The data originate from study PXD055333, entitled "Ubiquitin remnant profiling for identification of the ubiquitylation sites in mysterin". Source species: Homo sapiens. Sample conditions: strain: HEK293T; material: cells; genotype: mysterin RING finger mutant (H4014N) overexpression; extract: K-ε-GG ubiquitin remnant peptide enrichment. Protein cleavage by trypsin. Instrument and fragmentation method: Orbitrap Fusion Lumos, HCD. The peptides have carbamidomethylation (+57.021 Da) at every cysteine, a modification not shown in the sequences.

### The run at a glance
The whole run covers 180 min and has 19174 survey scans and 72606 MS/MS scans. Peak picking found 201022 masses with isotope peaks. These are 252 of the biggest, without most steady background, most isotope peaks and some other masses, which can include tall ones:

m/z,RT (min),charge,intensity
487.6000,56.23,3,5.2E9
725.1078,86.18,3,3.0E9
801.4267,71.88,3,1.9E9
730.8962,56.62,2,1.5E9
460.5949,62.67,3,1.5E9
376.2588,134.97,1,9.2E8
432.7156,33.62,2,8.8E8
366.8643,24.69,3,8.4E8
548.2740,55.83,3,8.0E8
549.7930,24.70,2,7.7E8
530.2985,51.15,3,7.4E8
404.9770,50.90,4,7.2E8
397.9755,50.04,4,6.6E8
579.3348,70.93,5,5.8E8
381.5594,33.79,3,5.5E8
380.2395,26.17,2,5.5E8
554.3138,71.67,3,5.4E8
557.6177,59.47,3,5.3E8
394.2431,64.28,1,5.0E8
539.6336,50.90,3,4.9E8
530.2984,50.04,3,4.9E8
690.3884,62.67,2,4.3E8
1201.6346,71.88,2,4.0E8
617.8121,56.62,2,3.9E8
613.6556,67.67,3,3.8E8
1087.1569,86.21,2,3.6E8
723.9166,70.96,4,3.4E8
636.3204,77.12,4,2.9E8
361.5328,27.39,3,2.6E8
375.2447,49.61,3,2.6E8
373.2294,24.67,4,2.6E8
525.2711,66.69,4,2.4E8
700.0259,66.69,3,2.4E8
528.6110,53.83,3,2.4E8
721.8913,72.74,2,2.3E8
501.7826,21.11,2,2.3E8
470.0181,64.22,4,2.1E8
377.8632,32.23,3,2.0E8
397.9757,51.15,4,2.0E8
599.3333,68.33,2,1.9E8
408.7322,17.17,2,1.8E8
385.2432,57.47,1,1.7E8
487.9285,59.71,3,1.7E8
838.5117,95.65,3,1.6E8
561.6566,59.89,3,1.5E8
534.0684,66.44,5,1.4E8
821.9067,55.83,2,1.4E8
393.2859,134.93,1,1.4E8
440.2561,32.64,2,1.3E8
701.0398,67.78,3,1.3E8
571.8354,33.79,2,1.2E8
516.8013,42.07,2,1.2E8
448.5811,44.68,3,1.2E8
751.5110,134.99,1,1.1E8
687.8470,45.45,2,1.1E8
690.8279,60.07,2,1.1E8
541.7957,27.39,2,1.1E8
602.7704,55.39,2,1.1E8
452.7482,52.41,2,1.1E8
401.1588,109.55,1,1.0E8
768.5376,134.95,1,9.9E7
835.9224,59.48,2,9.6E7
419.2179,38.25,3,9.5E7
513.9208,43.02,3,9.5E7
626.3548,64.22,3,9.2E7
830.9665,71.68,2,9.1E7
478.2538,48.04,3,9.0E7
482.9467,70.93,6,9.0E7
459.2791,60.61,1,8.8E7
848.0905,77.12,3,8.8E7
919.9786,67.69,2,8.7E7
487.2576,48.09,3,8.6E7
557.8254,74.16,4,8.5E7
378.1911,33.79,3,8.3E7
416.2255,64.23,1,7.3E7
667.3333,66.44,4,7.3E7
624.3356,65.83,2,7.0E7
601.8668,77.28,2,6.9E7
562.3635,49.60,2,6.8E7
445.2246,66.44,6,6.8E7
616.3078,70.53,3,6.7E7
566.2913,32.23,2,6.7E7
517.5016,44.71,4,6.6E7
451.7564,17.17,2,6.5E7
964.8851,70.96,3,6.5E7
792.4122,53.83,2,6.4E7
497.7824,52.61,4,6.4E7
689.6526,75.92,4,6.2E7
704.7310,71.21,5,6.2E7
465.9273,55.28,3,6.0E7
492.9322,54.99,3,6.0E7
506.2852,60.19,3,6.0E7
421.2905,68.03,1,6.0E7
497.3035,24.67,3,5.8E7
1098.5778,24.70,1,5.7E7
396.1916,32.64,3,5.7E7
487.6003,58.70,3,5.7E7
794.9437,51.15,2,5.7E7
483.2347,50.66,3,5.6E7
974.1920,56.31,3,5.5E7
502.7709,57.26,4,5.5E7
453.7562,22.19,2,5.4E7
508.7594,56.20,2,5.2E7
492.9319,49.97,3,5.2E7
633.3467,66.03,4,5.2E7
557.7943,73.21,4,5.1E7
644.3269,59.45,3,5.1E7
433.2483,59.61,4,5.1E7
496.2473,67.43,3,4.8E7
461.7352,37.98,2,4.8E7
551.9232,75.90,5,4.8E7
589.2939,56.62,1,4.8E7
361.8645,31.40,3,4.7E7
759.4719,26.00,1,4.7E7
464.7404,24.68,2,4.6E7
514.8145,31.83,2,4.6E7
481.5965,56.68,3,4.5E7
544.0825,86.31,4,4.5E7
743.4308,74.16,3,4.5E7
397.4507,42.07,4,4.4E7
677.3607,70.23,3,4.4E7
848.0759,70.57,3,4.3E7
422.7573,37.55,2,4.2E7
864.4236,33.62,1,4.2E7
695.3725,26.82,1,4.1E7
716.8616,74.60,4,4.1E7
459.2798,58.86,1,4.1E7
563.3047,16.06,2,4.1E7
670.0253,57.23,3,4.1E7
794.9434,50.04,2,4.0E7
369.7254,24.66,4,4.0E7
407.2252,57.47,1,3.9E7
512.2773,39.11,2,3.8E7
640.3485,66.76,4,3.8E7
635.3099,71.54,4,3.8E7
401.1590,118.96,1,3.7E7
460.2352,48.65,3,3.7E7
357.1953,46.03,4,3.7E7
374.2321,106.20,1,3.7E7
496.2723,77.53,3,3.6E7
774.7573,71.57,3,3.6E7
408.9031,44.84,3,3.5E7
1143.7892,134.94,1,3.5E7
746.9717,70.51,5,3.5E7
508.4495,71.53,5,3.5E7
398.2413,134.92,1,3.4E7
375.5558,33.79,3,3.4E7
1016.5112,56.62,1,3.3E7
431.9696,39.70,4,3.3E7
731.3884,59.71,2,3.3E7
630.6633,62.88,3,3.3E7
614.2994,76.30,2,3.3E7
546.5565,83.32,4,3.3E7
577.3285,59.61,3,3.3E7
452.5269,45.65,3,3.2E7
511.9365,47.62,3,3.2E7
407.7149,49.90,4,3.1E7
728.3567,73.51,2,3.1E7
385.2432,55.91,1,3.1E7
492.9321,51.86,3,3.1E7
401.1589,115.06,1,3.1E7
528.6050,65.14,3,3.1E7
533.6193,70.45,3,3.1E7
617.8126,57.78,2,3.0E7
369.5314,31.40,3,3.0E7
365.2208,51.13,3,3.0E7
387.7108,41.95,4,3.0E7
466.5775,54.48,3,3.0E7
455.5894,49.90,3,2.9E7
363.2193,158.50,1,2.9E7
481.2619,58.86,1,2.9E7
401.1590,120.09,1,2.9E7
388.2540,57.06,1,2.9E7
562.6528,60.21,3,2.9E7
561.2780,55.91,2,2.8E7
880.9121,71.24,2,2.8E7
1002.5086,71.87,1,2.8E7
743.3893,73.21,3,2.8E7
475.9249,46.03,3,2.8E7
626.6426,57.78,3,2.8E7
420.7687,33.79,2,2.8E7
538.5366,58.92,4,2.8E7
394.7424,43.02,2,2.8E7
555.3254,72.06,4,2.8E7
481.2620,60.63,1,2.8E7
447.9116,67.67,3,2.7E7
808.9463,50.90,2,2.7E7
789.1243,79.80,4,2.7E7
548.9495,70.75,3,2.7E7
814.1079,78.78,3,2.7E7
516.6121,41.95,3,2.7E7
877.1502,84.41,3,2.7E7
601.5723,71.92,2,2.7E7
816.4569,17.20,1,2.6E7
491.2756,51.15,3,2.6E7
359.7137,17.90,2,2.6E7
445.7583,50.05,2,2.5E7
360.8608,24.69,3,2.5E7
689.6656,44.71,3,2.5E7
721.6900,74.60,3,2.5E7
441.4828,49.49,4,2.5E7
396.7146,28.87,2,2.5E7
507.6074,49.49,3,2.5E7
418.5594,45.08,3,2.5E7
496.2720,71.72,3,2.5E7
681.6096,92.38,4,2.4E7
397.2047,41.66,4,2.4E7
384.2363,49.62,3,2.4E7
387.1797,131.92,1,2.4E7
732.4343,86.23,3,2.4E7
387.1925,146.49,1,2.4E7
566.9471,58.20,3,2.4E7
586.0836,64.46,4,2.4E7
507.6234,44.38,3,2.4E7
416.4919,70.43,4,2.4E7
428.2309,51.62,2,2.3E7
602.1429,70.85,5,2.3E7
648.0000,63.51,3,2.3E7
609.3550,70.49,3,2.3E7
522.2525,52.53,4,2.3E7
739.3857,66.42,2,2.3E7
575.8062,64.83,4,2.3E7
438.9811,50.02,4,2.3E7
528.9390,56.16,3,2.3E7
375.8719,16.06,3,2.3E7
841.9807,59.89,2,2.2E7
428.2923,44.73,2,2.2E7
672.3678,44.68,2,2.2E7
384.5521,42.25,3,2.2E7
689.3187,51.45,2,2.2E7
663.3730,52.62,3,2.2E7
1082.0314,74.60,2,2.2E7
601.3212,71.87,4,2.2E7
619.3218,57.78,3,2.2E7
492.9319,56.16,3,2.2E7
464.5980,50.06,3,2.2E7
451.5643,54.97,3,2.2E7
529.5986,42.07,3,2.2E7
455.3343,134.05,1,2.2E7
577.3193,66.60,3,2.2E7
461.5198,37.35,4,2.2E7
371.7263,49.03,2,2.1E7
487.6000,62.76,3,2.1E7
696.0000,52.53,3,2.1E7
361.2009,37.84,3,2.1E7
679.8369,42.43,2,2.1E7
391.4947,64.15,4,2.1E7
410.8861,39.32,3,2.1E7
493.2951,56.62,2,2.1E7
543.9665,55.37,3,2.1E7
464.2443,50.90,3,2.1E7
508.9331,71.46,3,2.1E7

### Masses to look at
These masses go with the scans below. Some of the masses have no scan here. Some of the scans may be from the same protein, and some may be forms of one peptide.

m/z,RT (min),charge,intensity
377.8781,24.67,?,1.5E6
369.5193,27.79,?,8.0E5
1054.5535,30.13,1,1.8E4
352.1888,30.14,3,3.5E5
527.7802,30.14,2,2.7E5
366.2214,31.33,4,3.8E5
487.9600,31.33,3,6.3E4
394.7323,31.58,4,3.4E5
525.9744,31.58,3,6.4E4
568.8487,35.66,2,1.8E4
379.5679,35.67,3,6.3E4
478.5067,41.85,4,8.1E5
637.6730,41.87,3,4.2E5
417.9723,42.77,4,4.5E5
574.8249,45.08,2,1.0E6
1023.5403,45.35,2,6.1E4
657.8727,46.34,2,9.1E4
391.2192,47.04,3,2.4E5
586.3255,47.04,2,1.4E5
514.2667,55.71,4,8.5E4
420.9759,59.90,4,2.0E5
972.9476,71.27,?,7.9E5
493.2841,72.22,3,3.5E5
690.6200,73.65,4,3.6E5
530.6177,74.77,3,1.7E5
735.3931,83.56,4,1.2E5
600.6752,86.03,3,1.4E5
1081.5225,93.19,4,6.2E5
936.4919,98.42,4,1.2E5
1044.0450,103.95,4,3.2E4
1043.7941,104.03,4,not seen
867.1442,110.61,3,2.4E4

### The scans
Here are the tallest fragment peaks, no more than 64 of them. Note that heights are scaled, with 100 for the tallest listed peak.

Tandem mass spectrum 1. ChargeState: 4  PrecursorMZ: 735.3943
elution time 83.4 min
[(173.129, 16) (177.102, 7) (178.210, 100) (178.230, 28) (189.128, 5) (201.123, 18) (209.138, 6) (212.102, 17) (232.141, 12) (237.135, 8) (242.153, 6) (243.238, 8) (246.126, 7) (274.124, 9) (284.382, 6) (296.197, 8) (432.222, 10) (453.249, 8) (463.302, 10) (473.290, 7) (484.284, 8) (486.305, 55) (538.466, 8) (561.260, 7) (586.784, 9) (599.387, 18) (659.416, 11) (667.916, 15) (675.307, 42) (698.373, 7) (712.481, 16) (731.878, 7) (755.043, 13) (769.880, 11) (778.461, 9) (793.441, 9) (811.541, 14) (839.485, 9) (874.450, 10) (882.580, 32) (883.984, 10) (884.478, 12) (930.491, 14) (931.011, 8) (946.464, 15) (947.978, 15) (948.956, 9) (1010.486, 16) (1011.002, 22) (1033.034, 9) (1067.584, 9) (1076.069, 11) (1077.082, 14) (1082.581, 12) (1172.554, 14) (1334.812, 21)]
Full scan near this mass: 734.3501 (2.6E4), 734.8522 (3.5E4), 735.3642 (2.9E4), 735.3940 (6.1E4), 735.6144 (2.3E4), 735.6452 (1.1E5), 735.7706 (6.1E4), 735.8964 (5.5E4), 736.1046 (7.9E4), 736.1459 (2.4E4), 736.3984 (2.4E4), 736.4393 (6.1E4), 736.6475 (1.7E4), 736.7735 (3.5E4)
Putative peptide: HVLLTIK(+114.04)CLLIHPNPESALNEEAGR, 90%
Fragment matches:
[(173.129, 16)(?) (177.102, 7)(?) (178.210, 100)(?) (178.230, 28)(?) (189.128, 5)(?) (201.123, 18)(?) (209.138, 6)(a2+) (212.102, 17)(?) (232.141, 12)(y2+) (237.135, 8)(b2+) (242.153, 6)(?) (243.238, 8)(?) (246.126, 7)(?) (274.124, 9)(?) (284.382, 6)(?) (296.197, 8)(?) (432.222, 10)(y4+) (453.249, 8)(?) (463.302, 10)(b4+) (473.290, 7)(?) (484.284, 8)(?) (486.305, 55)(?) (538.466, 8)(?) (561.260, 7)(y5+) (586.784, 9)(y11++) (599.387, 18)(?) (659.416, 11)(b6-H2O+) (667.916, 15)(?) (675.307, 42)(y6+) (698.373, 7)(?) (712.481, 16)(?) (731.878, 7)(?) (755.043, 13)(?) (769.880, 11)(?) (778.461, 9)(b12++) (793.441, 9)(b20+++) (811.541, 14)(?) (839.485, 9)(?) (874.450, 10)(?) (882.580, 32)(?) (883.984, 10)(?) (884.478, 12)(?) (930.491, 14)(y17++) (931.011, 8)(?) (946.464, 15)(y9+) (947.978, 15)(?) (948.956, 9)(?) (1010.486, 16)(y18++) (1011.002, 22)(?) (1033.034, 9)(?) (1067.584, 9)(b18-NH3++) (1076.069, 11)(?) (1077.082, 14)(?) (1082.581, 12)(?) (1172.554, 14)(y11+) (1334.812, 21)(?)]

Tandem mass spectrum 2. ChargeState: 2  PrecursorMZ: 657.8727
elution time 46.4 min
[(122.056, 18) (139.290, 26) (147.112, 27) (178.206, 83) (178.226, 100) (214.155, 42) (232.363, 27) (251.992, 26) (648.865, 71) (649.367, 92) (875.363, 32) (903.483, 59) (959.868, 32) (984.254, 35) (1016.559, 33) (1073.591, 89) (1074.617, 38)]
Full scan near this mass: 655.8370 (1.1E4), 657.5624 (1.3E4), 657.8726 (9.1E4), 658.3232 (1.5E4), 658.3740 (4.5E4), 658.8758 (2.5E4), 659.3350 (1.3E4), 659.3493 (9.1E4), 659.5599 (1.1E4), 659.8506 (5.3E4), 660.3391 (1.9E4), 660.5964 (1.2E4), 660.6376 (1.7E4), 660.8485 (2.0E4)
Putative peptide: QIGLK(+114.04)NEASLK, 85%
Fragment matches:
[(122.056, 18)(?) (139.290, 26)(?) (147.112, 27)(y1+) (178.206, 83)(?) (178.226, 100)(?) (214.155, 42)(a2+) (232.363, 27)(?) (251.992, 26)(?) (648.865, 71)(precursor-H2O++) (649.367, 92)(precursor-NH3++) (875.363, 32)(?) (903.483, 59)(y7+) (959.868, 32)(?) (984.254, 35)(?) (1016.559, 33)(y8+) (1073.591, 89)(y9+) (1074.617, 38)(?)]

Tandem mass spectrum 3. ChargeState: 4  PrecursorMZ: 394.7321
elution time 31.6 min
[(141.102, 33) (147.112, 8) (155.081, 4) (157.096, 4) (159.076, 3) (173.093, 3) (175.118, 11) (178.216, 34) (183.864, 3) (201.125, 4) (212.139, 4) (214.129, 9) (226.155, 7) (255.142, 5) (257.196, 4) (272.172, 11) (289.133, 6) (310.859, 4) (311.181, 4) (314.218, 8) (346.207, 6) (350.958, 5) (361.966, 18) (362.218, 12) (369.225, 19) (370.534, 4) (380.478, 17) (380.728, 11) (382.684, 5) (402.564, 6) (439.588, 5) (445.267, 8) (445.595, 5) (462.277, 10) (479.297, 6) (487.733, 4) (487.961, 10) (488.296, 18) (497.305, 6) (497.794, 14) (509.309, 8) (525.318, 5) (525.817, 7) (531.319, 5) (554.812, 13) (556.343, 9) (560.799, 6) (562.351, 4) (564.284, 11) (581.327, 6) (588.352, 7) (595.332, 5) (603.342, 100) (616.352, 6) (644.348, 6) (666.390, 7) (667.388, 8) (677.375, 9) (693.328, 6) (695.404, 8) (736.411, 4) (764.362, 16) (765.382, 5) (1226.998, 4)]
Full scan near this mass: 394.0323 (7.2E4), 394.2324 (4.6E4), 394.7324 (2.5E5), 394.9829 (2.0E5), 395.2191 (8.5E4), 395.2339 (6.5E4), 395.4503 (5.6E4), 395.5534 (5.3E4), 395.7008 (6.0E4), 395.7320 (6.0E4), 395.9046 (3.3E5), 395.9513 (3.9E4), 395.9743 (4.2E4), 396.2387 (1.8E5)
Putative peptide: K(+114.04)KPNATRPVTPPR, 95%
Fragment matches:
[(141.102, 33)(?) (147.112, 8)(?) (155.081, 4)(?) (157.096, 4)(?) (159.076, 3)(?) (173.093, 3)(?) (175.118, 11)(y1+) (178.216, 34)(?) (183.864, 3)(?) (201.125, 4)(?) (212.139, 4)(?) (214.129, 9)(?) (226.155, 7)(?) (255.142, 5)(y2-NH3+) (257.196, 4)(?) (272.172, 11)(y2+) (289.133, 6)(?) (310.859, 4)(?) (311.181, 4)(?) (314.218, 8)(?) (346.207, 6)(?) (350.958, 5)(?) (361.966, 18)(?) (362.218, 12)(?) (369.225, 19)(y3+) (370.534, 4)(?) (380.478, 17)(?) (380.728, 11)(?) (382.684, 5)(?) (402.564, 6)(y11+++) (439.588, 5)(?) (445.267, 8)(y12+++) (445.595, 5)(?) (462.277, 10)(y8++) (479.297, 6)(?) (487.733, 4)(?) (487.961, 10)(?) (488.296, 18)(?) (497.305, 6)(?) (497.794, 14)(y9++) (509.309, 8)(?) (525.318, 5)(?) (525.817, 7)(?) (531.319, 5)(?) (554.812, 13)(y10++) (556.343, 9)(?) (560.799, 6)(?) (562.351, 4)(?) (564.284, 11)(?) (581.327, 6)(?) (588.352, 7)(?) (595.332, 5)(?) (603.342, 100)(y11++) (616.352, 6)(?) (644.348, 6)(?) (666.390, 7)(y6+) (667.388, 8)(y12++) (677.375, 9)(?) (693.328, 6)(?) (695.404, 8)(?) (736.411, 4)(b6-H2O+) (764.362, 16)(?) (765.382, 5)(?) (1226.998, 4)(?)]

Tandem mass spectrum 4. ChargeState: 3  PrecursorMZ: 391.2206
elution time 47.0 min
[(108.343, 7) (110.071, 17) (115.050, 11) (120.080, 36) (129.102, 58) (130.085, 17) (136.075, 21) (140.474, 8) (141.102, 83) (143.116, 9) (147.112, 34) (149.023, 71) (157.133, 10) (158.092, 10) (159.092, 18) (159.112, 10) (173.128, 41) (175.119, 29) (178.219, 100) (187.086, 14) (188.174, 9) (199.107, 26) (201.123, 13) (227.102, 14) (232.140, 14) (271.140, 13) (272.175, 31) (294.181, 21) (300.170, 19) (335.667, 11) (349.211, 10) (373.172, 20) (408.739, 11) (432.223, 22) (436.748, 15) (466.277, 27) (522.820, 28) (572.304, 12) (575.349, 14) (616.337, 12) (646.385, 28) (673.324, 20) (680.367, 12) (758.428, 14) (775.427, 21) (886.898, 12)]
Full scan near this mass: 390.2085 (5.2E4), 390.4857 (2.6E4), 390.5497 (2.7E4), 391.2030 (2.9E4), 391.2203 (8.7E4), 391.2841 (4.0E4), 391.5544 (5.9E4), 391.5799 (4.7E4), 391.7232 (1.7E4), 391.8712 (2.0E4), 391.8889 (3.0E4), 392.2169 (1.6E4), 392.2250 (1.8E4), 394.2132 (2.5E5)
Putative peptide: LWPEASK(+114.04)VK, 90%
Fragment matches:
[(108.343, 7)(?) (110.071, 17)(?) (115.050, 11)(?) (120.080, 36)(?) (129.102, 58)(y1-H2O+) (130.085, 17)(y1-NH3+) (136.075, 21)(?) (140.474, 8)(?) (141.102, 83)(?) (143.116, 9)(?) (147.112, 34)(y1+) (149.023, 71)(?) (157.133, 10)(?) (158.092, 10)(?) (159.092, 18)(imm W) (159.112, 10)(?) (173.128, 41)(?) (175.119, 29)(?) (178.219, 100)(?) (187.086, 14)(?) (188.174, 9)(?) (199.107, 26)(?) (201.123, 13)(?) (227.102, 14)(?) (232.140, 14)(?) (271.140, 13)(?) (272.175, 31)(a2+) (294.181, 21)(?) (300.170, 19)(b2+) (335.667, 11)(?) (349.211, 10)(?) (373.172, 20)(?) (408.739, 11)(?) (432.223, 22)(?) (436.748, 15)(y7++) (466.277, 27)(?) (522.820, 28)(?) (572.304, 12)(?) (575.349, 14)(y4+) (616.337, 12)(?) (646.385, 28)(y5+) (673.324, 20)(?) (680.367, 12)(?) (758.428, 14)(?) (775.427, 21)(y6+) (886.898, 12)(?)]

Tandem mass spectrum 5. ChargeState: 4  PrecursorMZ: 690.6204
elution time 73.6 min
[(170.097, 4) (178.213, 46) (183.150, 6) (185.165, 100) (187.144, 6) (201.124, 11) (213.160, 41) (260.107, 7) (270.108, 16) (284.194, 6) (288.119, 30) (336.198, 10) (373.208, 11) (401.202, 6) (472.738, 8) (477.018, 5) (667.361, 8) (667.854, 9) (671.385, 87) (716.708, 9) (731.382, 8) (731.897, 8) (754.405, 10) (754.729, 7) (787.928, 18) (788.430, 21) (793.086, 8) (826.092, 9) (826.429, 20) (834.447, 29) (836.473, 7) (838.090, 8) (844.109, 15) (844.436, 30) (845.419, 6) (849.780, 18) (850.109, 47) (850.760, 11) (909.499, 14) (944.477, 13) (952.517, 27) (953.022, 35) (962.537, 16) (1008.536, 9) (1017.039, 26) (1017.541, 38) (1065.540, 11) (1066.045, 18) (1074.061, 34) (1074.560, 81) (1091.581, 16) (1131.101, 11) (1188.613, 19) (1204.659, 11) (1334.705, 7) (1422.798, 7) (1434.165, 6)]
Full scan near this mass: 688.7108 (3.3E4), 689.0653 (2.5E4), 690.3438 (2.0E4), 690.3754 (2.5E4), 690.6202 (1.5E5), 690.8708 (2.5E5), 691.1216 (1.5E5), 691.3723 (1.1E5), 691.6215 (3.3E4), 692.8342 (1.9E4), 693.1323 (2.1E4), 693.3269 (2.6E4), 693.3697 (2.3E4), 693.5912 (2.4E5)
Putative peptide: VIATDINESK(+114.04)LQELEKYPGIQTR, 99%
Fragment matches:
[(170.097, 4)(?) (178.213, 46)(?) (183.150, 6)(?) (185.165, 100)(a2+) (187.144, 6)(?) (201.124, 11)(?) (213.160, 41)(b2+) (260.107, 7)(?) (270.108, 16)(int ATD-H2O) (284.194, 6)(b3+) (288.119, 30)(int ATD) (336.198, 10)(y6++) (373.208, 11)(?) (401.202, 6)(int IATD) (472.738, 8)(?) (477.018, 5)(?) (667.361, 8)(y11++) (667.854, 9)(?) (671.385, 87)(y6+) (716.708, 9)(?) (731.382, 8)(y12++) (731.897, 8)(?) (754.405, 10)(?) (754.729, 7)(?) (787.928, 18)(y13++) (788.430, 21)(y13++ isotope) (793.086, 8)(?) (826.092, 9)(y20+++) (826.429, 20)(b14-NH3++) (834.447, 29)(y7+) (836.473, 7)(?) (838.090, 8)(?) (844.109, 15)(?) (844.436, 30)(?) (845.419, 6)(?) (849.780, 18)(y21+++) (850.109, 47)(y21+++ isotope) (850.760, 11)(?) (909.499, 14)(?) (944.477, 13)(?) (952.517, 27)(y15++) (953.022, 35)(y15++ isotope) (962.537, 16)(y8+) (1008.536, 9)(y16-NH3++) (1017.039, 26)(y16++) (1017.541, 38)(y16++ isotope) (1065.540, 11)(y17-NH3++) (1066.045, 18)(y17-NH3++ isotope) (1074.061, 34)(y17++) (1074.560, 81)(y9-NH3+) (1091.581, 16)(y9+) (1131.101, 11)(?) (1188.613, 19)(?) (1204.659, 11)(y10+) (1334.705, 7)(?) (1422.798, 7)(?) (1434.165, 6)(?)]

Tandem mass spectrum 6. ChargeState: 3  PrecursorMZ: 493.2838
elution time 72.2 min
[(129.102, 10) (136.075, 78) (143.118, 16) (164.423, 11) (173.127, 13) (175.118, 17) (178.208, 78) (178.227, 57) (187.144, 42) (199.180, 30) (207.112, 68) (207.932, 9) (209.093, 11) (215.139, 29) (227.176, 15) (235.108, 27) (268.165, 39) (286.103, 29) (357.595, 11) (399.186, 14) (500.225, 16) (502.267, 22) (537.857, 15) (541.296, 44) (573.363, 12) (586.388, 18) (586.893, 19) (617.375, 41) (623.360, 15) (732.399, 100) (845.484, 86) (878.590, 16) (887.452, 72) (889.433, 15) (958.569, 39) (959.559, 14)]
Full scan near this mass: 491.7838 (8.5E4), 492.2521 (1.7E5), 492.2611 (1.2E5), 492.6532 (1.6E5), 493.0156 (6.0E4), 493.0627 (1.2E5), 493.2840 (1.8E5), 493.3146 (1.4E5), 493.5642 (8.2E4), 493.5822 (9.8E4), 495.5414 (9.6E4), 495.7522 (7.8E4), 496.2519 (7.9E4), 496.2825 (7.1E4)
Putative peptide: AYATLILDSIK(+114.04)R, 99%
Fragment matches:
[(129.102, 10)(?) (136.075, 78)(imm Y) (143.118, 16)(?) (164.423, 11)(?) (173.127, 13)(?) (175.118, 17)(y1+) (178.208, 78)(?) (178.227, 57)(?) (187.144, 42)(int TL-CO) (199.180, 30)(int LI-CO) (207.112, 68)(a2+) (207.932, 9)(?) (209.093, 11)(?) (215.139, 29)(int TL) (227.176, 15)(int LI) (235.108, 27)(b2+) (268.165, 39)(?) (286.103, 29)(?) (357.595, 11)(?) (399.186, 14)(?) (500.225, 16)(?) (502.267, 22)(b5-H2O+) (537.857, 15)(?) (541.296, 44)(?) (573.363, 12)(?) (586.388, 18)(?) (586.893, 19)(?) (617.375, 41)(y4+) (623.360, 15)(?) (732.399, 100)(y5+) (845.484, 86)(y6+) (878.590, 16)(?) (887.452, 72)(?) (889.433, 15)(?) (958.569, 39)(y7+) (959.559, 14)(?)]

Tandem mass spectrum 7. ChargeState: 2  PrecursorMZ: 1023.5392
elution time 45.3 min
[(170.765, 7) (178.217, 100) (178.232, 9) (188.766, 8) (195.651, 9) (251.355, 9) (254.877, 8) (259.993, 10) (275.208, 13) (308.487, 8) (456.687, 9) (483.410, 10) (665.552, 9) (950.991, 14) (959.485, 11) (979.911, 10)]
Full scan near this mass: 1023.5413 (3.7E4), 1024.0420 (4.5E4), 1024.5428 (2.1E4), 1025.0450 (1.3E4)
Putative peptide: unassigned

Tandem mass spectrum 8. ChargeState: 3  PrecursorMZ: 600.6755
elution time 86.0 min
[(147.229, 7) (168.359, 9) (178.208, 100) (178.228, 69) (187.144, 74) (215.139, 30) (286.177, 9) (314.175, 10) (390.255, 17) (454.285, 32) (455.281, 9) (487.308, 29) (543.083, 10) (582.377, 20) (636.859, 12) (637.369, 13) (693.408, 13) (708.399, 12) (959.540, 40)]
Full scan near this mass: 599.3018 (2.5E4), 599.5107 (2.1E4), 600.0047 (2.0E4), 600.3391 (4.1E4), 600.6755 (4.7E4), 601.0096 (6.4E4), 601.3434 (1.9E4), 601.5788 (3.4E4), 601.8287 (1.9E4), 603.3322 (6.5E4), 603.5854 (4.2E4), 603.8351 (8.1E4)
Putative peptide: TLAEIAK(+114.04)AELDGTILK, 85%
Fragment matches:
[(147.229, 7)(?) (168.359, 9)(?) (178.208, 100)(?) (178.228, 69)(?) (187.144, 74)(y3++) (215.139, 30)(b2+) (286.177, 9)(b3+) (314.175, 10)(?) (390.255, 17)(?) (454.285, 32)(?) (455.281, 9)(?) (487.308, 29)(?) (543.083, 10)(?) (582.377, 20)(?) (636.859, 12)(y11++) (637.369, 13)(?) (693.408, 13)(y12++) (708.399, 12)(?) (959.540, 40)(y9+)]

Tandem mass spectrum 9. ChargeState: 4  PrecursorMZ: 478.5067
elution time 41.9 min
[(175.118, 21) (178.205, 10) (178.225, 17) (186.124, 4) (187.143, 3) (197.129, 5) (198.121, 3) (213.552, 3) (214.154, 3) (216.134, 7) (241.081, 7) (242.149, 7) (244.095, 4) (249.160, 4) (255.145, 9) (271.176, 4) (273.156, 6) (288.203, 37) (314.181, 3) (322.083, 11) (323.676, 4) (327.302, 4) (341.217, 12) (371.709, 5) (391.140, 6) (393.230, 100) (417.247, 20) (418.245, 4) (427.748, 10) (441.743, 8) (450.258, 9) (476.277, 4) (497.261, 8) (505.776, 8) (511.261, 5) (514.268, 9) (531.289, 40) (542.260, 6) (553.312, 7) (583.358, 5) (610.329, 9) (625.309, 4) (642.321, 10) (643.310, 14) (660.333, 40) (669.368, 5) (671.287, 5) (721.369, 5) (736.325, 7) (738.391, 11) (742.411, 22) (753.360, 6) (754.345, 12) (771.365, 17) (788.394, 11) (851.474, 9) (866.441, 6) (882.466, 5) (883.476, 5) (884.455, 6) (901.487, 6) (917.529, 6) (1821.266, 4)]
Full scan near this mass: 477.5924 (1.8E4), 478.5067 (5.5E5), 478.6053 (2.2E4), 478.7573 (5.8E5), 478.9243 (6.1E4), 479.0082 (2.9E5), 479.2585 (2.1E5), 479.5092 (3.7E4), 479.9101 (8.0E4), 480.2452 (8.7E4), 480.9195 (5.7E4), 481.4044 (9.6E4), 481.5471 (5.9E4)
Putative peptide: GSKPGK(+114.04)NVQLQENEIR, 98%
Fragment matches:
[(175.118, 21)(y1+) (178.205, 10)(?) (178.225, 17)(?) (186.124, 4)(?) (187.143, 3)(?) (197.129, 5)(?) (198.121, 3)(?) (213.552, 3)(?) (214.154, 3)(int QL-CO) (216.134, 7)(int SK) (241.081, 7)(?) (242.149, 7)(int QL) (244.095, 4)(int EN) (249.160, 4)(?) (255.145, 9)(b3-H2O+) (271.176, 4)(y2-NH3+) (273.156, 6)(b3+) (288.203, 37)(y2+) (314.181, 3)(?) (322.083, 11)(?) (323.676, 4)(?) (327.302, 4)(?) (341.217, 12)(int VQL) (371.709, 5)(?) (391.140, 6)(?) (393.230, 100)(?) (417.247, 20)(y3+) (418.245, 4)(?) (427.748, 10)(?) (441.743, 8)(b8++) (450.258, 9)(?) (476.277, 4)(?) (497.261, 8)(b9-NH3++) (505.776, 8)(b9++) (511.261, 5)(int PGK(+114.04)N) (514.268, 9)(y4-NH3+) (531.289, 40)(y4+) (542.260, 6)(?) (553.312, 7)(b10-H2O++) (583.358, 5)(?) (610.329, 9)(int PGK(+114.04)NV) (625.309, 4)(?) (642.321, 10)(y5-H2O+) (643.310, 14)(y5-NH3+) (660.333, 40)(y5+) (669.368, 5)(b6+) (671.287, 5)(?) (721.369, 5)(?) (736.325, 7)(?) (738.391, 11)(int PGK(+114.04)NVQ) (742.411, 22)(?) (753.360, 6)(?) (754.345, 12)(?) (771.365, 17)(y6-NH3+) (788.394, 11)(y6+) (851.474, 9)(?) (866.441, 6)(?) (882.466, 5)(?) (883.476, 5)(?) (884.455, 6)(y7-NH3+) (901.487, 6)(?) (917.529, 6)(?) (1821.266, 4)(?)]

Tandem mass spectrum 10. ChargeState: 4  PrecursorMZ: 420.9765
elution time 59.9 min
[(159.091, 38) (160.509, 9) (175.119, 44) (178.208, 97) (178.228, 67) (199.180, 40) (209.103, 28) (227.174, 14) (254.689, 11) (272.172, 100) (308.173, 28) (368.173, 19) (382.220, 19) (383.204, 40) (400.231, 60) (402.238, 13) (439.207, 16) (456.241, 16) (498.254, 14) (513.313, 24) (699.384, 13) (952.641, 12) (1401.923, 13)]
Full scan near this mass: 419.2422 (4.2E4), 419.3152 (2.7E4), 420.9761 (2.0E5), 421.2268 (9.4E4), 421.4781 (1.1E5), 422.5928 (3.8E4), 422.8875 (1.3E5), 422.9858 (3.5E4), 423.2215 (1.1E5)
Putative peptide: MVHAIK(+114.04)MGWIQPR, 99%
Fragment matches:
[(159.091, 38)(imm W) (160.509, 9)(?) (175.119, 44)(y1+) (178.208, 97)(?) (178.228, 67)(?) (199.180, 40)(?) (209.103, 28)(int HA) (227.174, 14)(?) (254.689, 11)(?) (272.172, 100)(y2+) (308.173, 28)(int VHA) (368.173, 19)(b3+) (382.220, 19)(y3-H2O+) (383.204, 40)(y3-NH3+) (400.231, 60)(y3+) (402.238, 13)(?) (439.207, 16)(b4+) (456.241, 16)(?) (498.254, 14)(?) (513.313, 24)(y4+) (699.384, 13)(y5+) (952.641, 12)(?) (1401.923, 13)(?)]

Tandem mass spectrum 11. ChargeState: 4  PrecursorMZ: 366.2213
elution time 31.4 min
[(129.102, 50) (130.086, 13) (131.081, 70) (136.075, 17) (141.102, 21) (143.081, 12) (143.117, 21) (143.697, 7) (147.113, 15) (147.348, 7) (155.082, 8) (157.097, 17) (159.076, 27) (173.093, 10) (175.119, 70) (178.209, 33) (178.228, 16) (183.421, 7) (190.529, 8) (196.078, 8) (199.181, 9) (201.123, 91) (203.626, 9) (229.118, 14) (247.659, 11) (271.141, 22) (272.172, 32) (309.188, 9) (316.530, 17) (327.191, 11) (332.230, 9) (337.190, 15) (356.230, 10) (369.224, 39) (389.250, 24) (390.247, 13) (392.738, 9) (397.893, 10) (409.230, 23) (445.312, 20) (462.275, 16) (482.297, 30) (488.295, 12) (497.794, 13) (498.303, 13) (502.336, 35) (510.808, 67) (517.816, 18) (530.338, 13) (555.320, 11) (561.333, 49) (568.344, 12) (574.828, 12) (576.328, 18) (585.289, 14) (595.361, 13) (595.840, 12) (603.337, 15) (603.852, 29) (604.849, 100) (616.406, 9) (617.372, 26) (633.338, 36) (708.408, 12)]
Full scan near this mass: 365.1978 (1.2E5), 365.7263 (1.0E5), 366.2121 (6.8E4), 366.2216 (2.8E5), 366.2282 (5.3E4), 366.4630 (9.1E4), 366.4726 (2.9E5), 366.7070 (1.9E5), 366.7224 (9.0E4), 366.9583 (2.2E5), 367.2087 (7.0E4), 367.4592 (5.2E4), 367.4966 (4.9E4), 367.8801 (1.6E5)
Compared with scan 3, this peptide measures about 114.04 Da lighter. Shared peaks include that scan's y1+, y2+, y3+, y8++, y9++ and y11++.
Putative peptide: KKPNATRPVTPPR, 99%
Fragment matches:
[(129.102, 50)(b2++) (130.086, 13)(?) (131.081, 70)(?) (136.075, 17)(?) (141.102, 21)(?) (143.081, 12)(?) (143.117, 21)(?) (143.697, 7)(?) (147.113, 15)(?) (147.348, 7)(?) (155.082, 8)(?) (157.097, 17)(?) (159.076, 27)(?) (173.093, 10)(?) (175.119, 70)(y1+) (178.209, 33)(?) (178.228, 16)(?) (183.421, 7)(?) (190.529, 8)(?) (196.078, 8)(?) (199.181, 9)(?) (201.123, 91)(?) (203.626, 9)(?) (229.118, 14)(?) (247.659, 11)(?) (271.141, 22)(?) (272.172, 32)(y2+) (309.188, 9)(?) (316.530, 17)(?) (327.191, 11)(?) (332.230, 9)(?) (337.190, 15)(?) (356.230, 10)(?) (369.224, 39)(y3+) (389.250, 24)(?) (390.247, 13)(?) (392.738, 9)(?) (397.893, 10)(?) (409.230, 23)(?) (445.312, 20)(?) (462.275, 16)(y8++) (482.297, 30)(?) (488.295, 12)(b9-NH3++) (497.794, 13)(y9++) (498.303, 13)(?) (502.336, 35)(?) (510.808, 67)(?) (517.816, 18)(?) (530.338, 13)(?) (555.320, 11)(?) (561.333, 49)(?) (568.344, 12)(?) (574.828, 12)(?) (576.328, 18)(?) (585.289, 14)(?) (595.361, 13)(?) (595.840, 12)(?) (603.337, 15)(y11++) (603.852, 29)(?) (604.849, 100)(?) (616.406, 9)(?) (617.372, 26)(?) (633.338, 36)(?) (708.408, 12)(?)]

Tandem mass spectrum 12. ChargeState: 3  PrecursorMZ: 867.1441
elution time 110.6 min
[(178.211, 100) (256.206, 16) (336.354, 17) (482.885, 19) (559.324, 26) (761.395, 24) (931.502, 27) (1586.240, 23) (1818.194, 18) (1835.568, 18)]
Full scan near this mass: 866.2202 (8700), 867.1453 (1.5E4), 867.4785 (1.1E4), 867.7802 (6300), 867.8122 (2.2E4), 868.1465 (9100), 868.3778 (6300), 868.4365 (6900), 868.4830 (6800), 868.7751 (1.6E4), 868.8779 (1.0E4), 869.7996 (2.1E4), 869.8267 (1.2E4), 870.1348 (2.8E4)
Putative peptide: LDSLADELK(+114.04)FVPIIGIAMPLSSR, 60%
Fragment matches:
[(178.211, 100)(?) (256.206, 16)(?) (336.354, 17)(?) (482.885, 19)(?) (559.324, 26)(y5+) (761.395, 24)(y7+) (931.502, 27)(y9+) (1586.240, 23)(?) (1818.194, 18)(?) (1835.568, 18)(?)]

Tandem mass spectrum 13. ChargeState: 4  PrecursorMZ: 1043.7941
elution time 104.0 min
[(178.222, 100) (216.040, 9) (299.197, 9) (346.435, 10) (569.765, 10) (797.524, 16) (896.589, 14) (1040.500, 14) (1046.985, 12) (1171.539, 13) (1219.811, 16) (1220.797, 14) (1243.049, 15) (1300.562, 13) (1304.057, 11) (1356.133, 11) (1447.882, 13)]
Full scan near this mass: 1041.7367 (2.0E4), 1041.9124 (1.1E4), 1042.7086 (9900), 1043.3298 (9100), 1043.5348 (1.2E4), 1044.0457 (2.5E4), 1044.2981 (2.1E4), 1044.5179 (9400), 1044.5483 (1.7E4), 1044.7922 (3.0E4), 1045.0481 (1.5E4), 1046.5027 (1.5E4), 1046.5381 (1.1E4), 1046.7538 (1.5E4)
Putative peptide: YPLFASGSDDGSVIVCHGMVYNDLLQNPLLVPVK(+114.04)VLK, 55%
Fragment matches:
[(178.222, 100)(?) (216.040, 9)(?) (299.197, 9)(?) (346.435, 10)(?) (569.765, 10)(?) (797.524, 16)(y6+) (896.589, 14)(y7+) (1040.500, 14)(?) (1046.985, 12)(b20++) (1171.539, 13)(?) (1219.811, 16)(y10+) (1220.797, 14)(?) (1243.049, 15)(b23++) (1300.562, 13)(?) (1304.057, 11)(?) (1356.133, 11)(b25++) (1447.882, 13)(?)]

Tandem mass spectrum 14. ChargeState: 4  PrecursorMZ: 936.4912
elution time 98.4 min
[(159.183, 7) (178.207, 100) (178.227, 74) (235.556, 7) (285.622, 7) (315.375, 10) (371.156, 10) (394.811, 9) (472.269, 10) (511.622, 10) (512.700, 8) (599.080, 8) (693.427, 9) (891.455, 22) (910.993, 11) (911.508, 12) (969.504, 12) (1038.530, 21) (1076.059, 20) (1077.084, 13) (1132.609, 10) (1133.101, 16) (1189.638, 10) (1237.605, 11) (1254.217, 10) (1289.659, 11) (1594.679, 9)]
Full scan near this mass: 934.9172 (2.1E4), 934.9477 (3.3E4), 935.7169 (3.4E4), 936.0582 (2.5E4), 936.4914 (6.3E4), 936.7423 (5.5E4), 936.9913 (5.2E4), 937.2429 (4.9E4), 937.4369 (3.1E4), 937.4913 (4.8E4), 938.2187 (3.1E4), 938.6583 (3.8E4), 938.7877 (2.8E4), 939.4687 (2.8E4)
Putative peptide: FATHGAALTVK(+114.04)NLSPVVSNELLEQAFSQFGPVEK, 60%
Fragment matches:
[(159.183, 7)(?) (178.207, 100)(?) (178.227, 74)(?) (235.556, 7)(?) (285.622, 7)(?) (315.375, 10)(?) (371.156, 10)(?) (394.811, 9)(?) (472.269, 10)(y4+) (511.622, 10)(?) (512.700, 8)(?) (599.080, 8)(?) (693.427, 9)(?) (891.455, 22)(y8+) (910.993, 11)(b17++) (911.508, 12)(?) (969.504, 12)(b10+) (1038.530, 21)(y9+) (1076.059, 20)(b20++) (1077.084, 13)(?) (1132.609, 10)(b21++) (1133.101, 16)(?) (1189.638, 10)(?) (1237.605, 11)(y11+) (1254.217, 10)(?) (1289.659, 11)(?) (1594.679, 9)(?)]

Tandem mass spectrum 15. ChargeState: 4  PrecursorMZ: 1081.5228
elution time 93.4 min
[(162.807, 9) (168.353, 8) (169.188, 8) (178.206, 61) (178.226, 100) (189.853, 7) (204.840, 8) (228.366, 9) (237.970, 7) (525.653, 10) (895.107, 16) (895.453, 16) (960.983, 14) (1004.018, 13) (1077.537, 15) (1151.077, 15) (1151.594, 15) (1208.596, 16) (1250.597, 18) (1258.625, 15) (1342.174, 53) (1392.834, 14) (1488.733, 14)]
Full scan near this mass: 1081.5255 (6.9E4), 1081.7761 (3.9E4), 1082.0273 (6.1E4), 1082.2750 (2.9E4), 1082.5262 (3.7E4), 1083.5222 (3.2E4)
Putative peptide: LQSGQFGDVGFNPYEPAVDFFSGDVMIHPVTNRPADK(+114.04)R as its M+1 isotope, 55%
Fragment matches:
[(162.807, 9)(?) (168.353, 8)(?) (169.188, 8)(?) (178.206, 61)(?) (178.226, 100)(?) (189.853, 7)(?) (204.840, 8)(?) (228.366, 9)(?) (237.970, 7)(?) (525.653, 10)(?) (895.107, 16)(y23+++) (895.453, 16)(?) (960.983, 14)(?) (1004.018, 13)(y17++) (1077.537, 15)(y18++) (1151.077, 15)(y19++) (1151.594, 15)(?) (1208.596, 16)(y20++) (1250.597, 18)(b12+) (1258.625, 15)(?) (1342.174, 53)(y23++) (1392.834, 14)(?) (1488.733, 14)(?)]

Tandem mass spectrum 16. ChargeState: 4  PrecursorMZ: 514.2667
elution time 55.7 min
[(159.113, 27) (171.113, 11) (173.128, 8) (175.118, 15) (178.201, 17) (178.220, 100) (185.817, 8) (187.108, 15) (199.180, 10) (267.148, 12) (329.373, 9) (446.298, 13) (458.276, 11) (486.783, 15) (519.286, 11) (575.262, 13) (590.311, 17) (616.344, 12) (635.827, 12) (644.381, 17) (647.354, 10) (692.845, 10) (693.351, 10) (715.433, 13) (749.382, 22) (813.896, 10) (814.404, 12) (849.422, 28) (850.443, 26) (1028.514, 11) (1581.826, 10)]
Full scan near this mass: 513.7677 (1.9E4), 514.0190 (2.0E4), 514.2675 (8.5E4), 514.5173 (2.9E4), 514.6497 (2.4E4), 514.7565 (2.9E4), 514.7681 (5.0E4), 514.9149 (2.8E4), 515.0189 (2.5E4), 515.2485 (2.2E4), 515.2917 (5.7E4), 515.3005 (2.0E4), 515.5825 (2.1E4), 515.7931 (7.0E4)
Putative peptide: AVSVAEINK(+114.04)SDHVAACLR, 99%
Fragment matches:
[(159.113, 27)(?) (171.113, 11)(b2+) (173.128, 8)(?) (175.118, 15)(y1+) (178.201, 17)(?) (178.220, 100)(?) (185.817, 8)(?) (187.108, 15)(?) (199.180, 10)(?) (267.148, 12)(?) (329.373, 9)(?) (446.298, 13)(?) (458.276, 11)(?) (486.783, 15)(?) (519.286, 11)(?) (575.262, 13)(?) (590.311, 17)(y5+) (616.344, 12)(?) (635.827, 12)(y10++) (644.381, 17)(?) (647.354, 10)(?) (692.845, 10)(y11++) (693.351, 10)(y11++ isotope) (715.433, 13)(?) (749.382, 22)(y12++) (813.896, 10)(y13++) (814.404, 12)(y13++ isotope) (849.422, 28)(y14++) (850.443, 26)(?) (1028.514, 11)(y9+) (1581.826, 10)(?)]

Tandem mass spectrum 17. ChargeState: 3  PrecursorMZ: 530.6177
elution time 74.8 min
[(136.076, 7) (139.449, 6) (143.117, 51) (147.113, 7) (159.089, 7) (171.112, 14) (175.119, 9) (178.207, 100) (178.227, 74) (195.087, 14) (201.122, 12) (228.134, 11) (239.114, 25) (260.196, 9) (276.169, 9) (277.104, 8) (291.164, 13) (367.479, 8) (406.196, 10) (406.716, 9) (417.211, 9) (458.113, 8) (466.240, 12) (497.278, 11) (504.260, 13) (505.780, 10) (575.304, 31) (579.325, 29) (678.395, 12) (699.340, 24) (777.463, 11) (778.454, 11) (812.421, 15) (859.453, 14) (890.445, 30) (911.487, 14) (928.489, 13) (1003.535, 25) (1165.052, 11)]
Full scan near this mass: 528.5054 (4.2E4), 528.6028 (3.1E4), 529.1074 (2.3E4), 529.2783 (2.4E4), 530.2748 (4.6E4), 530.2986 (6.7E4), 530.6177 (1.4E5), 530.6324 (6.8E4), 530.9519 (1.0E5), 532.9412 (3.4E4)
Putative peptide: GISSK(+114.04)LDSLADELK, 99%
Fragment matches:
[(136.076, 7)(?) (139.449, 6)(?) (143.117, 51)(a2+) (147.113, 7)(y1+) (159.089, 7)(?) (171.112, 14)(b2+) (175.119, 9)(?) (178.207, 100)(?) (178.227, 74)(?) (195.087, 14)(?) (201.122, 12)(?) (228.134, 11)(?) (239.114, 25)(?) (260.196, 9)(y2+) (276.169, 9)(?) (277.104, 8)(?) (291.164, 13)(?) (367.479, 8)(?) (406.196, 10)(?) (406.716, 9)(?) (417.211, 9)(int SSK(+114.04)) (458.113, 8)(?) (466.240, 12)(?) (497.278, 11)(?) (504.260, 13)(y4+) (505.780, 10)(?) (575.304, 31)(y5+) (579.325, 29)(?) (678.395, 12)(?) (699.340, 24)(?) (777.463, 11)(?) (778.454, 11)(?) (812.421, 15)(?) (859.453, 14)(?) (890.445, 30)(y8+) (911.487, 14)(?) (928.489, 13)(?) (1003.535, 25)(y9+) (1165.052, 11)(?)]

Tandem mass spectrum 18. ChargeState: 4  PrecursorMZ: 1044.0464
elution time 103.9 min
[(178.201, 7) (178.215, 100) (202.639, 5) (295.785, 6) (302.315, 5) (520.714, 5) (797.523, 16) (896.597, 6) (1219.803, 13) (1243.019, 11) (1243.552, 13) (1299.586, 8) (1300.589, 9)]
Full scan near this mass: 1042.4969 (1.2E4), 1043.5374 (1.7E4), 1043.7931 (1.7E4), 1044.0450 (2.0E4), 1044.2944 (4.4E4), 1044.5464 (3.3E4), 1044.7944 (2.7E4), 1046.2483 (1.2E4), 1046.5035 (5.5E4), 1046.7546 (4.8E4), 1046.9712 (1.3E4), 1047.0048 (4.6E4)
Putative peptide: YPLFASGSDDGSVIVCHGMVYNDLLQNPLLVPVK(+114.04)VLK as its M+1 isotope, 55%
Fragment matches:
[(178.201, 7)(?) (178.215, 100)(?) (202.639, 5)(?) (295.785, 6)(?) (302.315, 5)(?) (520.714, 5)(?) (797.523, 16)(y6+) (896.597, 6)(y7+) (1219.803, 13)(y10+) (1243.019, 11)(b23++) (1243.552, 13)(?) (1299.586, 8)(b24++) (1300.589, 9)(?)]

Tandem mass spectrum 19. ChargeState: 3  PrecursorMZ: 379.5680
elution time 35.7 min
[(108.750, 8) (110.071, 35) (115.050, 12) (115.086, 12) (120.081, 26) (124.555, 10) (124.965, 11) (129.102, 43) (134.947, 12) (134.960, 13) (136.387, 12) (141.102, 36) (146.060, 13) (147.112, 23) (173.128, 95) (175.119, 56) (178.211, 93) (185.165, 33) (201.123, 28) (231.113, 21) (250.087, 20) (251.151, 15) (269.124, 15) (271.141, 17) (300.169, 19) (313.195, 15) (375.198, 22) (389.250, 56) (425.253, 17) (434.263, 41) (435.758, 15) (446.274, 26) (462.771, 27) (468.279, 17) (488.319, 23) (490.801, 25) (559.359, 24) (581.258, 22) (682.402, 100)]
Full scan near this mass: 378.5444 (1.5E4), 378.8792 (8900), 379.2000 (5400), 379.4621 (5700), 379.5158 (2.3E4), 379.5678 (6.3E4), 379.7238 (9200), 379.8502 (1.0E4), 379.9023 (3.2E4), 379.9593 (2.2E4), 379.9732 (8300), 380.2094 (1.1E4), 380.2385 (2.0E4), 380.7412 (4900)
Putative peptide: VLK(+114.04)GHVLTR, 95%
Fragment matches:
[(108.750, 8)(?) (110.071, 35)(imm H) (115.050, 12)(?) (115.086, 12)(?) (120.081, 26)(?) (124.555, 10)(?) (124.965, 11)(?) (129.102, 43)(?) (134.947, 12)(?) (134.960, 13)(?) (136.387, 12)(?) (141.102, 36)(?) (146.060, 13)(?) (147.112, 23)(?) (173.128, 95)(?) (175.119, 56)(y1+) (178.211, 93)(?) (185.165, 33)(a2+) (201.123, 28)(?) (231.113, 21)(?) (250.087, 20)(?) (251.151, 15)(?) (269.124, 15)(?) (271.141, 17)(?) (300.169, 19)(?) (313.195, 15)(y5++) (375.198, 22)(?) (389.250, 56)(y3+) (425.253, 17)(?) (434.263, 41)(?) (435.758, 15)(?) (446.274, 26)(?) (462.771, 27)(y7++) (468.279, 17)(?) (488.319, 23)(y4+) (490.801, 25)(?) (559.359, 24)(?) (581.258, 22)(?) (682.402, 100)(y6+)]

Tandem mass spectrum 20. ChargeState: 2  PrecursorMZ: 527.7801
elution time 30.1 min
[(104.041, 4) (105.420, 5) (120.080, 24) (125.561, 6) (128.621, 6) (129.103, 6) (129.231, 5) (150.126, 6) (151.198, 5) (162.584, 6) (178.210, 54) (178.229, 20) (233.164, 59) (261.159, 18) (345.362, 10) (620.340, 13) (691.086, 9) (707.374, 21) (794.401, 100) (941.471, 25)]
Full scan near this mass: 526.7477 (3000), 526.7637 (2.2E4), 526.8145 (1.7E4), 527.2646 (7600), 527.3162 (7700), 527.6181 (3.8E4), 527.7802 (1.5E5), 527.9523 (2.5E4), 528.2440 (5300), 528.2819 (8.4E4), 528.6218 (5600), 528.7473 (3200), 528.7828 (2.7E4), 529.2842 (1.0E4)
Putative peptide: LFSSK(+114.04)SSGK, 99%
Fragment matches:
[(104.041, 4)(?) (105.420, 5)(?) (120.080, 24)(imm F) (125.561, 6)(?) (128.621, 6)(?) (129.103, 6)(y1-H2O+) (129.231, 5)(?) (150.126, 6)(?) (151.198, 5)(?) (162.584, 6)(?) (178.210, 54)(?) (178.229, 20)(?) (233.164, 59)(a2+) (261.159, 18)(b2+) (345.362, 10)(?) (620.340, 13)(y5+) (691.086, 9)(?) (707.374, 21)(y6+) (794.401, 100)(y7+) (941.471, 25)(y8+)]

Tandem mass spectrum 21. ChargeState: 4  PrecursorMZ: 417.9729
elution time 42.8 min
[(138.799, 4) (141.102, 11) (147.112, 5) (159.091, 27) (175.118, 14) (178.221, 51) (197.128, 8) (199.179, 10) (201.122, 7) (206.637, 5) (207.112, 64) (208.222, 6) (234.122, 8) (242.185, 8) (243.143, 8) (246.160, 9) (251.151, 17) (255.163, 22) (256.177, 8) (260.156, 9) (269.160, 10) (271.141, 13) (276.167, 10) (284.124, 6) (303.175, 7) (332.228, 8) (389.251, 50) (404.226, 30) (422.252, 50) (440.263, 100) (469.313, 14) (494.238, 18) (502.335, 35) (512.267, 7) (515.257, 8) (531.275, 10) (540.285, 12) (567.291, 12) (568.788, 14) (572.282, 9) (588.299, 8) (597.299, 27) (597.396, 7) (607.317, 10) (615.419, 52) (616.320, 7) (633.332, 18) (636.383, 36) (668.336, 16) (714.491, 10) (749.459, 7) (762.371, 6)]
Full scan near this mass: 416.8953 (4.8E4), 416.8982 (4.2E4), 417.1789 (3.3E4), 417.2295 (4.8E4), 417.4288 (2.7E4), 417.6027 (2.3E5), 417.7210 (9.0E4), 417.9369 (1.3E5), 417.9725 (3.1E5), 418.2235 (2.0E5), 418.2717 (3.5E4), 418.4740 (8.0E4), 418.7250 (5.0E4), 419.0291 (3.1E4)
Putative peptide: SFLKPGEK(+114.04)TYTQR, 60%; alternatively SFLK(+114.04)PGEKTYTQR, 40%
These differ only in where the modification sits.
Fragment matches (best match):
[(138.799, 4)(?) (141.102, 11)(?) (147.112, 5)(?) (159.091, 27)(?) (175.118, 14)(y1+) (178.221, 51)(?) (197.128, 8)(?) (199.179, 10)(?) (201.122, 7)(?) (206.637, 5)(?) (207.112, 64)(a2+) (208.222, 6)(?) (234.122, 8)(?) (242.185, 8)(?) (243.143, 8)(?) (246.160, 9)(?) (251.151, 17)(?) (255.163, 22)(?) (256.177, 8)(?) (260.156, 9)(?) (269.160, 10)(?) (271.141, 13)(?) (276.167, 10)(?) (284.124, 6)(int PGE) (303.175, 7)(y2+) (332.228, 8)(?) (389.251, 50)(?) (404.226, 30)(y3+) (422.252, 50)(?) (440.263, 100)(?) (469.313, 14)(?) (494.238, 18)(?) (502.335, 35)(?) (512.267, 7)(?) (515.257, 8)(?) (531.275, 10)(?) (540.285, 12)(?) (567.291, 12)(y4+) (568.788, 14)(?) (572.282, 9)(?) (588.299, 8)(y9-H2O++) (597.299, 27)(y9++) (597.396, 7)(?) (607.317, 10)(?) (615.419, 52)(?) (616.320, 7)(?) (633.332, 18)(b10++) (636.383, 36)(?) (668.336, 16)(y5+) (714.491, 10)(?) (749.459, 7)(?) (762.371, 6)(?)]

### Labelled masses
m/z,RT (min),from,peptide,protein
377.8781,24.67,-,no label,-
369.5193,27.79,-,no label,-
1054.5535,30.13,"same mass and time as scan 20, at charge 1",LFSSK(+114.04)SSGK,EMC7
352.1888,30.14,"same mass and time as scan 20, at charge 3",LFSSK(+114.04)SSGK,EMC7
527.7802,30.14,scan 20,LFSSK(+114.04)SSGK,EMC7
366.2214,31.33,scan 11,KKPNATRPVTPPR,PPP1CC
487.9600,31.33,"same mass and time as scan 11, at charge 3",KKPNATRPVTPPR,PPP1CC
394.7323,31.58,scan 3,K(+114.04)KPNATRPVTPPR,PPP1CC
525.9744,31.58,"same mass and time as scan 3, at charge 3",K(+114.04)KPNATRPVTPPR,PPP1CC
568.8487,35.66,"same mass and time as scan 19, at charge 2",VLK(+114.04)GHVLTR,BOP1
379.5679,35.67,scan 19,VLK(+114.04)GHVLTR,BOP1
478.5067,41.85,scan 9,GSKPGK(+114.04)NVQLQENEIR,PPP1CC
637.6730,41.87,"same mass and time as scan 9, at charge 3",GSKPGK(+114.04)NVQLQENEIR,PPP1CC
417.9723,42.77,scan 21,SFLKPGEK(+114.04)TYTQR (site uncertain),PSPC1
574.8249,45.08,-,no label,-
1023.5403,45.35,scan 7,no label,-
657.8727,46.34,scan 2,QIGLK(+114.04)NEASLK,SACS
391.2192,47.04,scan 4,LWPEASK(+114.04)VK,SACS
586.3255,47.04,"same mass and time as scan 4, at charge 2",LWPEASK(+114.04)VK,SACS
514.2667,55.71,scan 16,AVSVAEINK(+114.04)SDHVAACLR,SACS
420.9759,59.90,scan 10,MVHAIK(+114.04)MGWIQPR,BOP1
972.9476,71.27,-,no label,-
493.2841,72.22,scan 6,AYATLILDSIK(+114.04)R,SACS
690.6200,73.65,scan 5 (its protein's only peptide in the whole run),VIATDINESK(+114.04)LQELEKYPGIQTR,BDH2 (rests on one peptide)
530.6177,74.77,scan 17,GISSK(+114.04)LDSLADELK,SACS
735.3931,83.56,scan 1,HVLLTIK(+114.04)CLLIHPNPESALNEEAGR,UBE2S
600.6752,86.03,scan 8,TLAEIAK(+114.04)AELDGTILK,PSPC1
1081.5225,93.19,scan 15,LQSGQFGDVGFNPYEPAVDFFSGDVMIHPVTNRPADK(+114.04)R as its M+1 isotope (uncertain),"BOP1, if the peptide is right"
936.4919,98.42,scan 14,FATHGAALTVK(+114.04)NLSPVVSNELLEQAFSQFGPVEK (uncertain),"PSPC1, if the peptide is right"
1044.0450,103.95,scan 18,YPLFASGSDDGSVIVCHGMVYNDLLQNPLLVPVK(+114.04)VLK as its M+1 isotope (uncertain),"BOP1, if the peptide is right"
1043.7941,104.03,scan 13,YPLFASGSDDGSVIVCHGMVYNDLLQNPLLVPVK(+114.04)VLK (uncertain),"BOP1, if the peptide is right"
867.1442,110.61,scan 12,LDSLADELK(+114.04)FVPIIGIAMPLSSR (uncertain),"SACS, if the peptide is right"

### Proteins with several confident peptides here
- Scans 2, 4, 6, 16 and 17: 5 peptides of Sacsin (SACS, Q9NZJ4). These scans cover residues 402-415, 504-515, 534-542, 1089-1099 and 2167-2184 of its 4579 residues. Scan 12 may belong here too.
- Scans 3, 9 and 11: 2 peptides of Serine/threonine-protein phosphatase PP1-gamma catalytic subunit (PPP1CC, P36873). These scans cover residues 21-36 and 302-314 of its 323 residues.
- Scans 8 and 21: 2 peptides of Paraspeckle component 1 (PSPC1, Q8WXF1). These scans cover residues 69-81 and 128-143 of its 523 residues. Scan 14 may belong here too.
- Scans 10 and 19: 2 peptides of Ribosome biogenesis protein BOP1 (BOP1, Q14137). These scans cover residues 259-271 and 709-717 of its 746 residues. Scans 13, 15 and 18 may belong here too.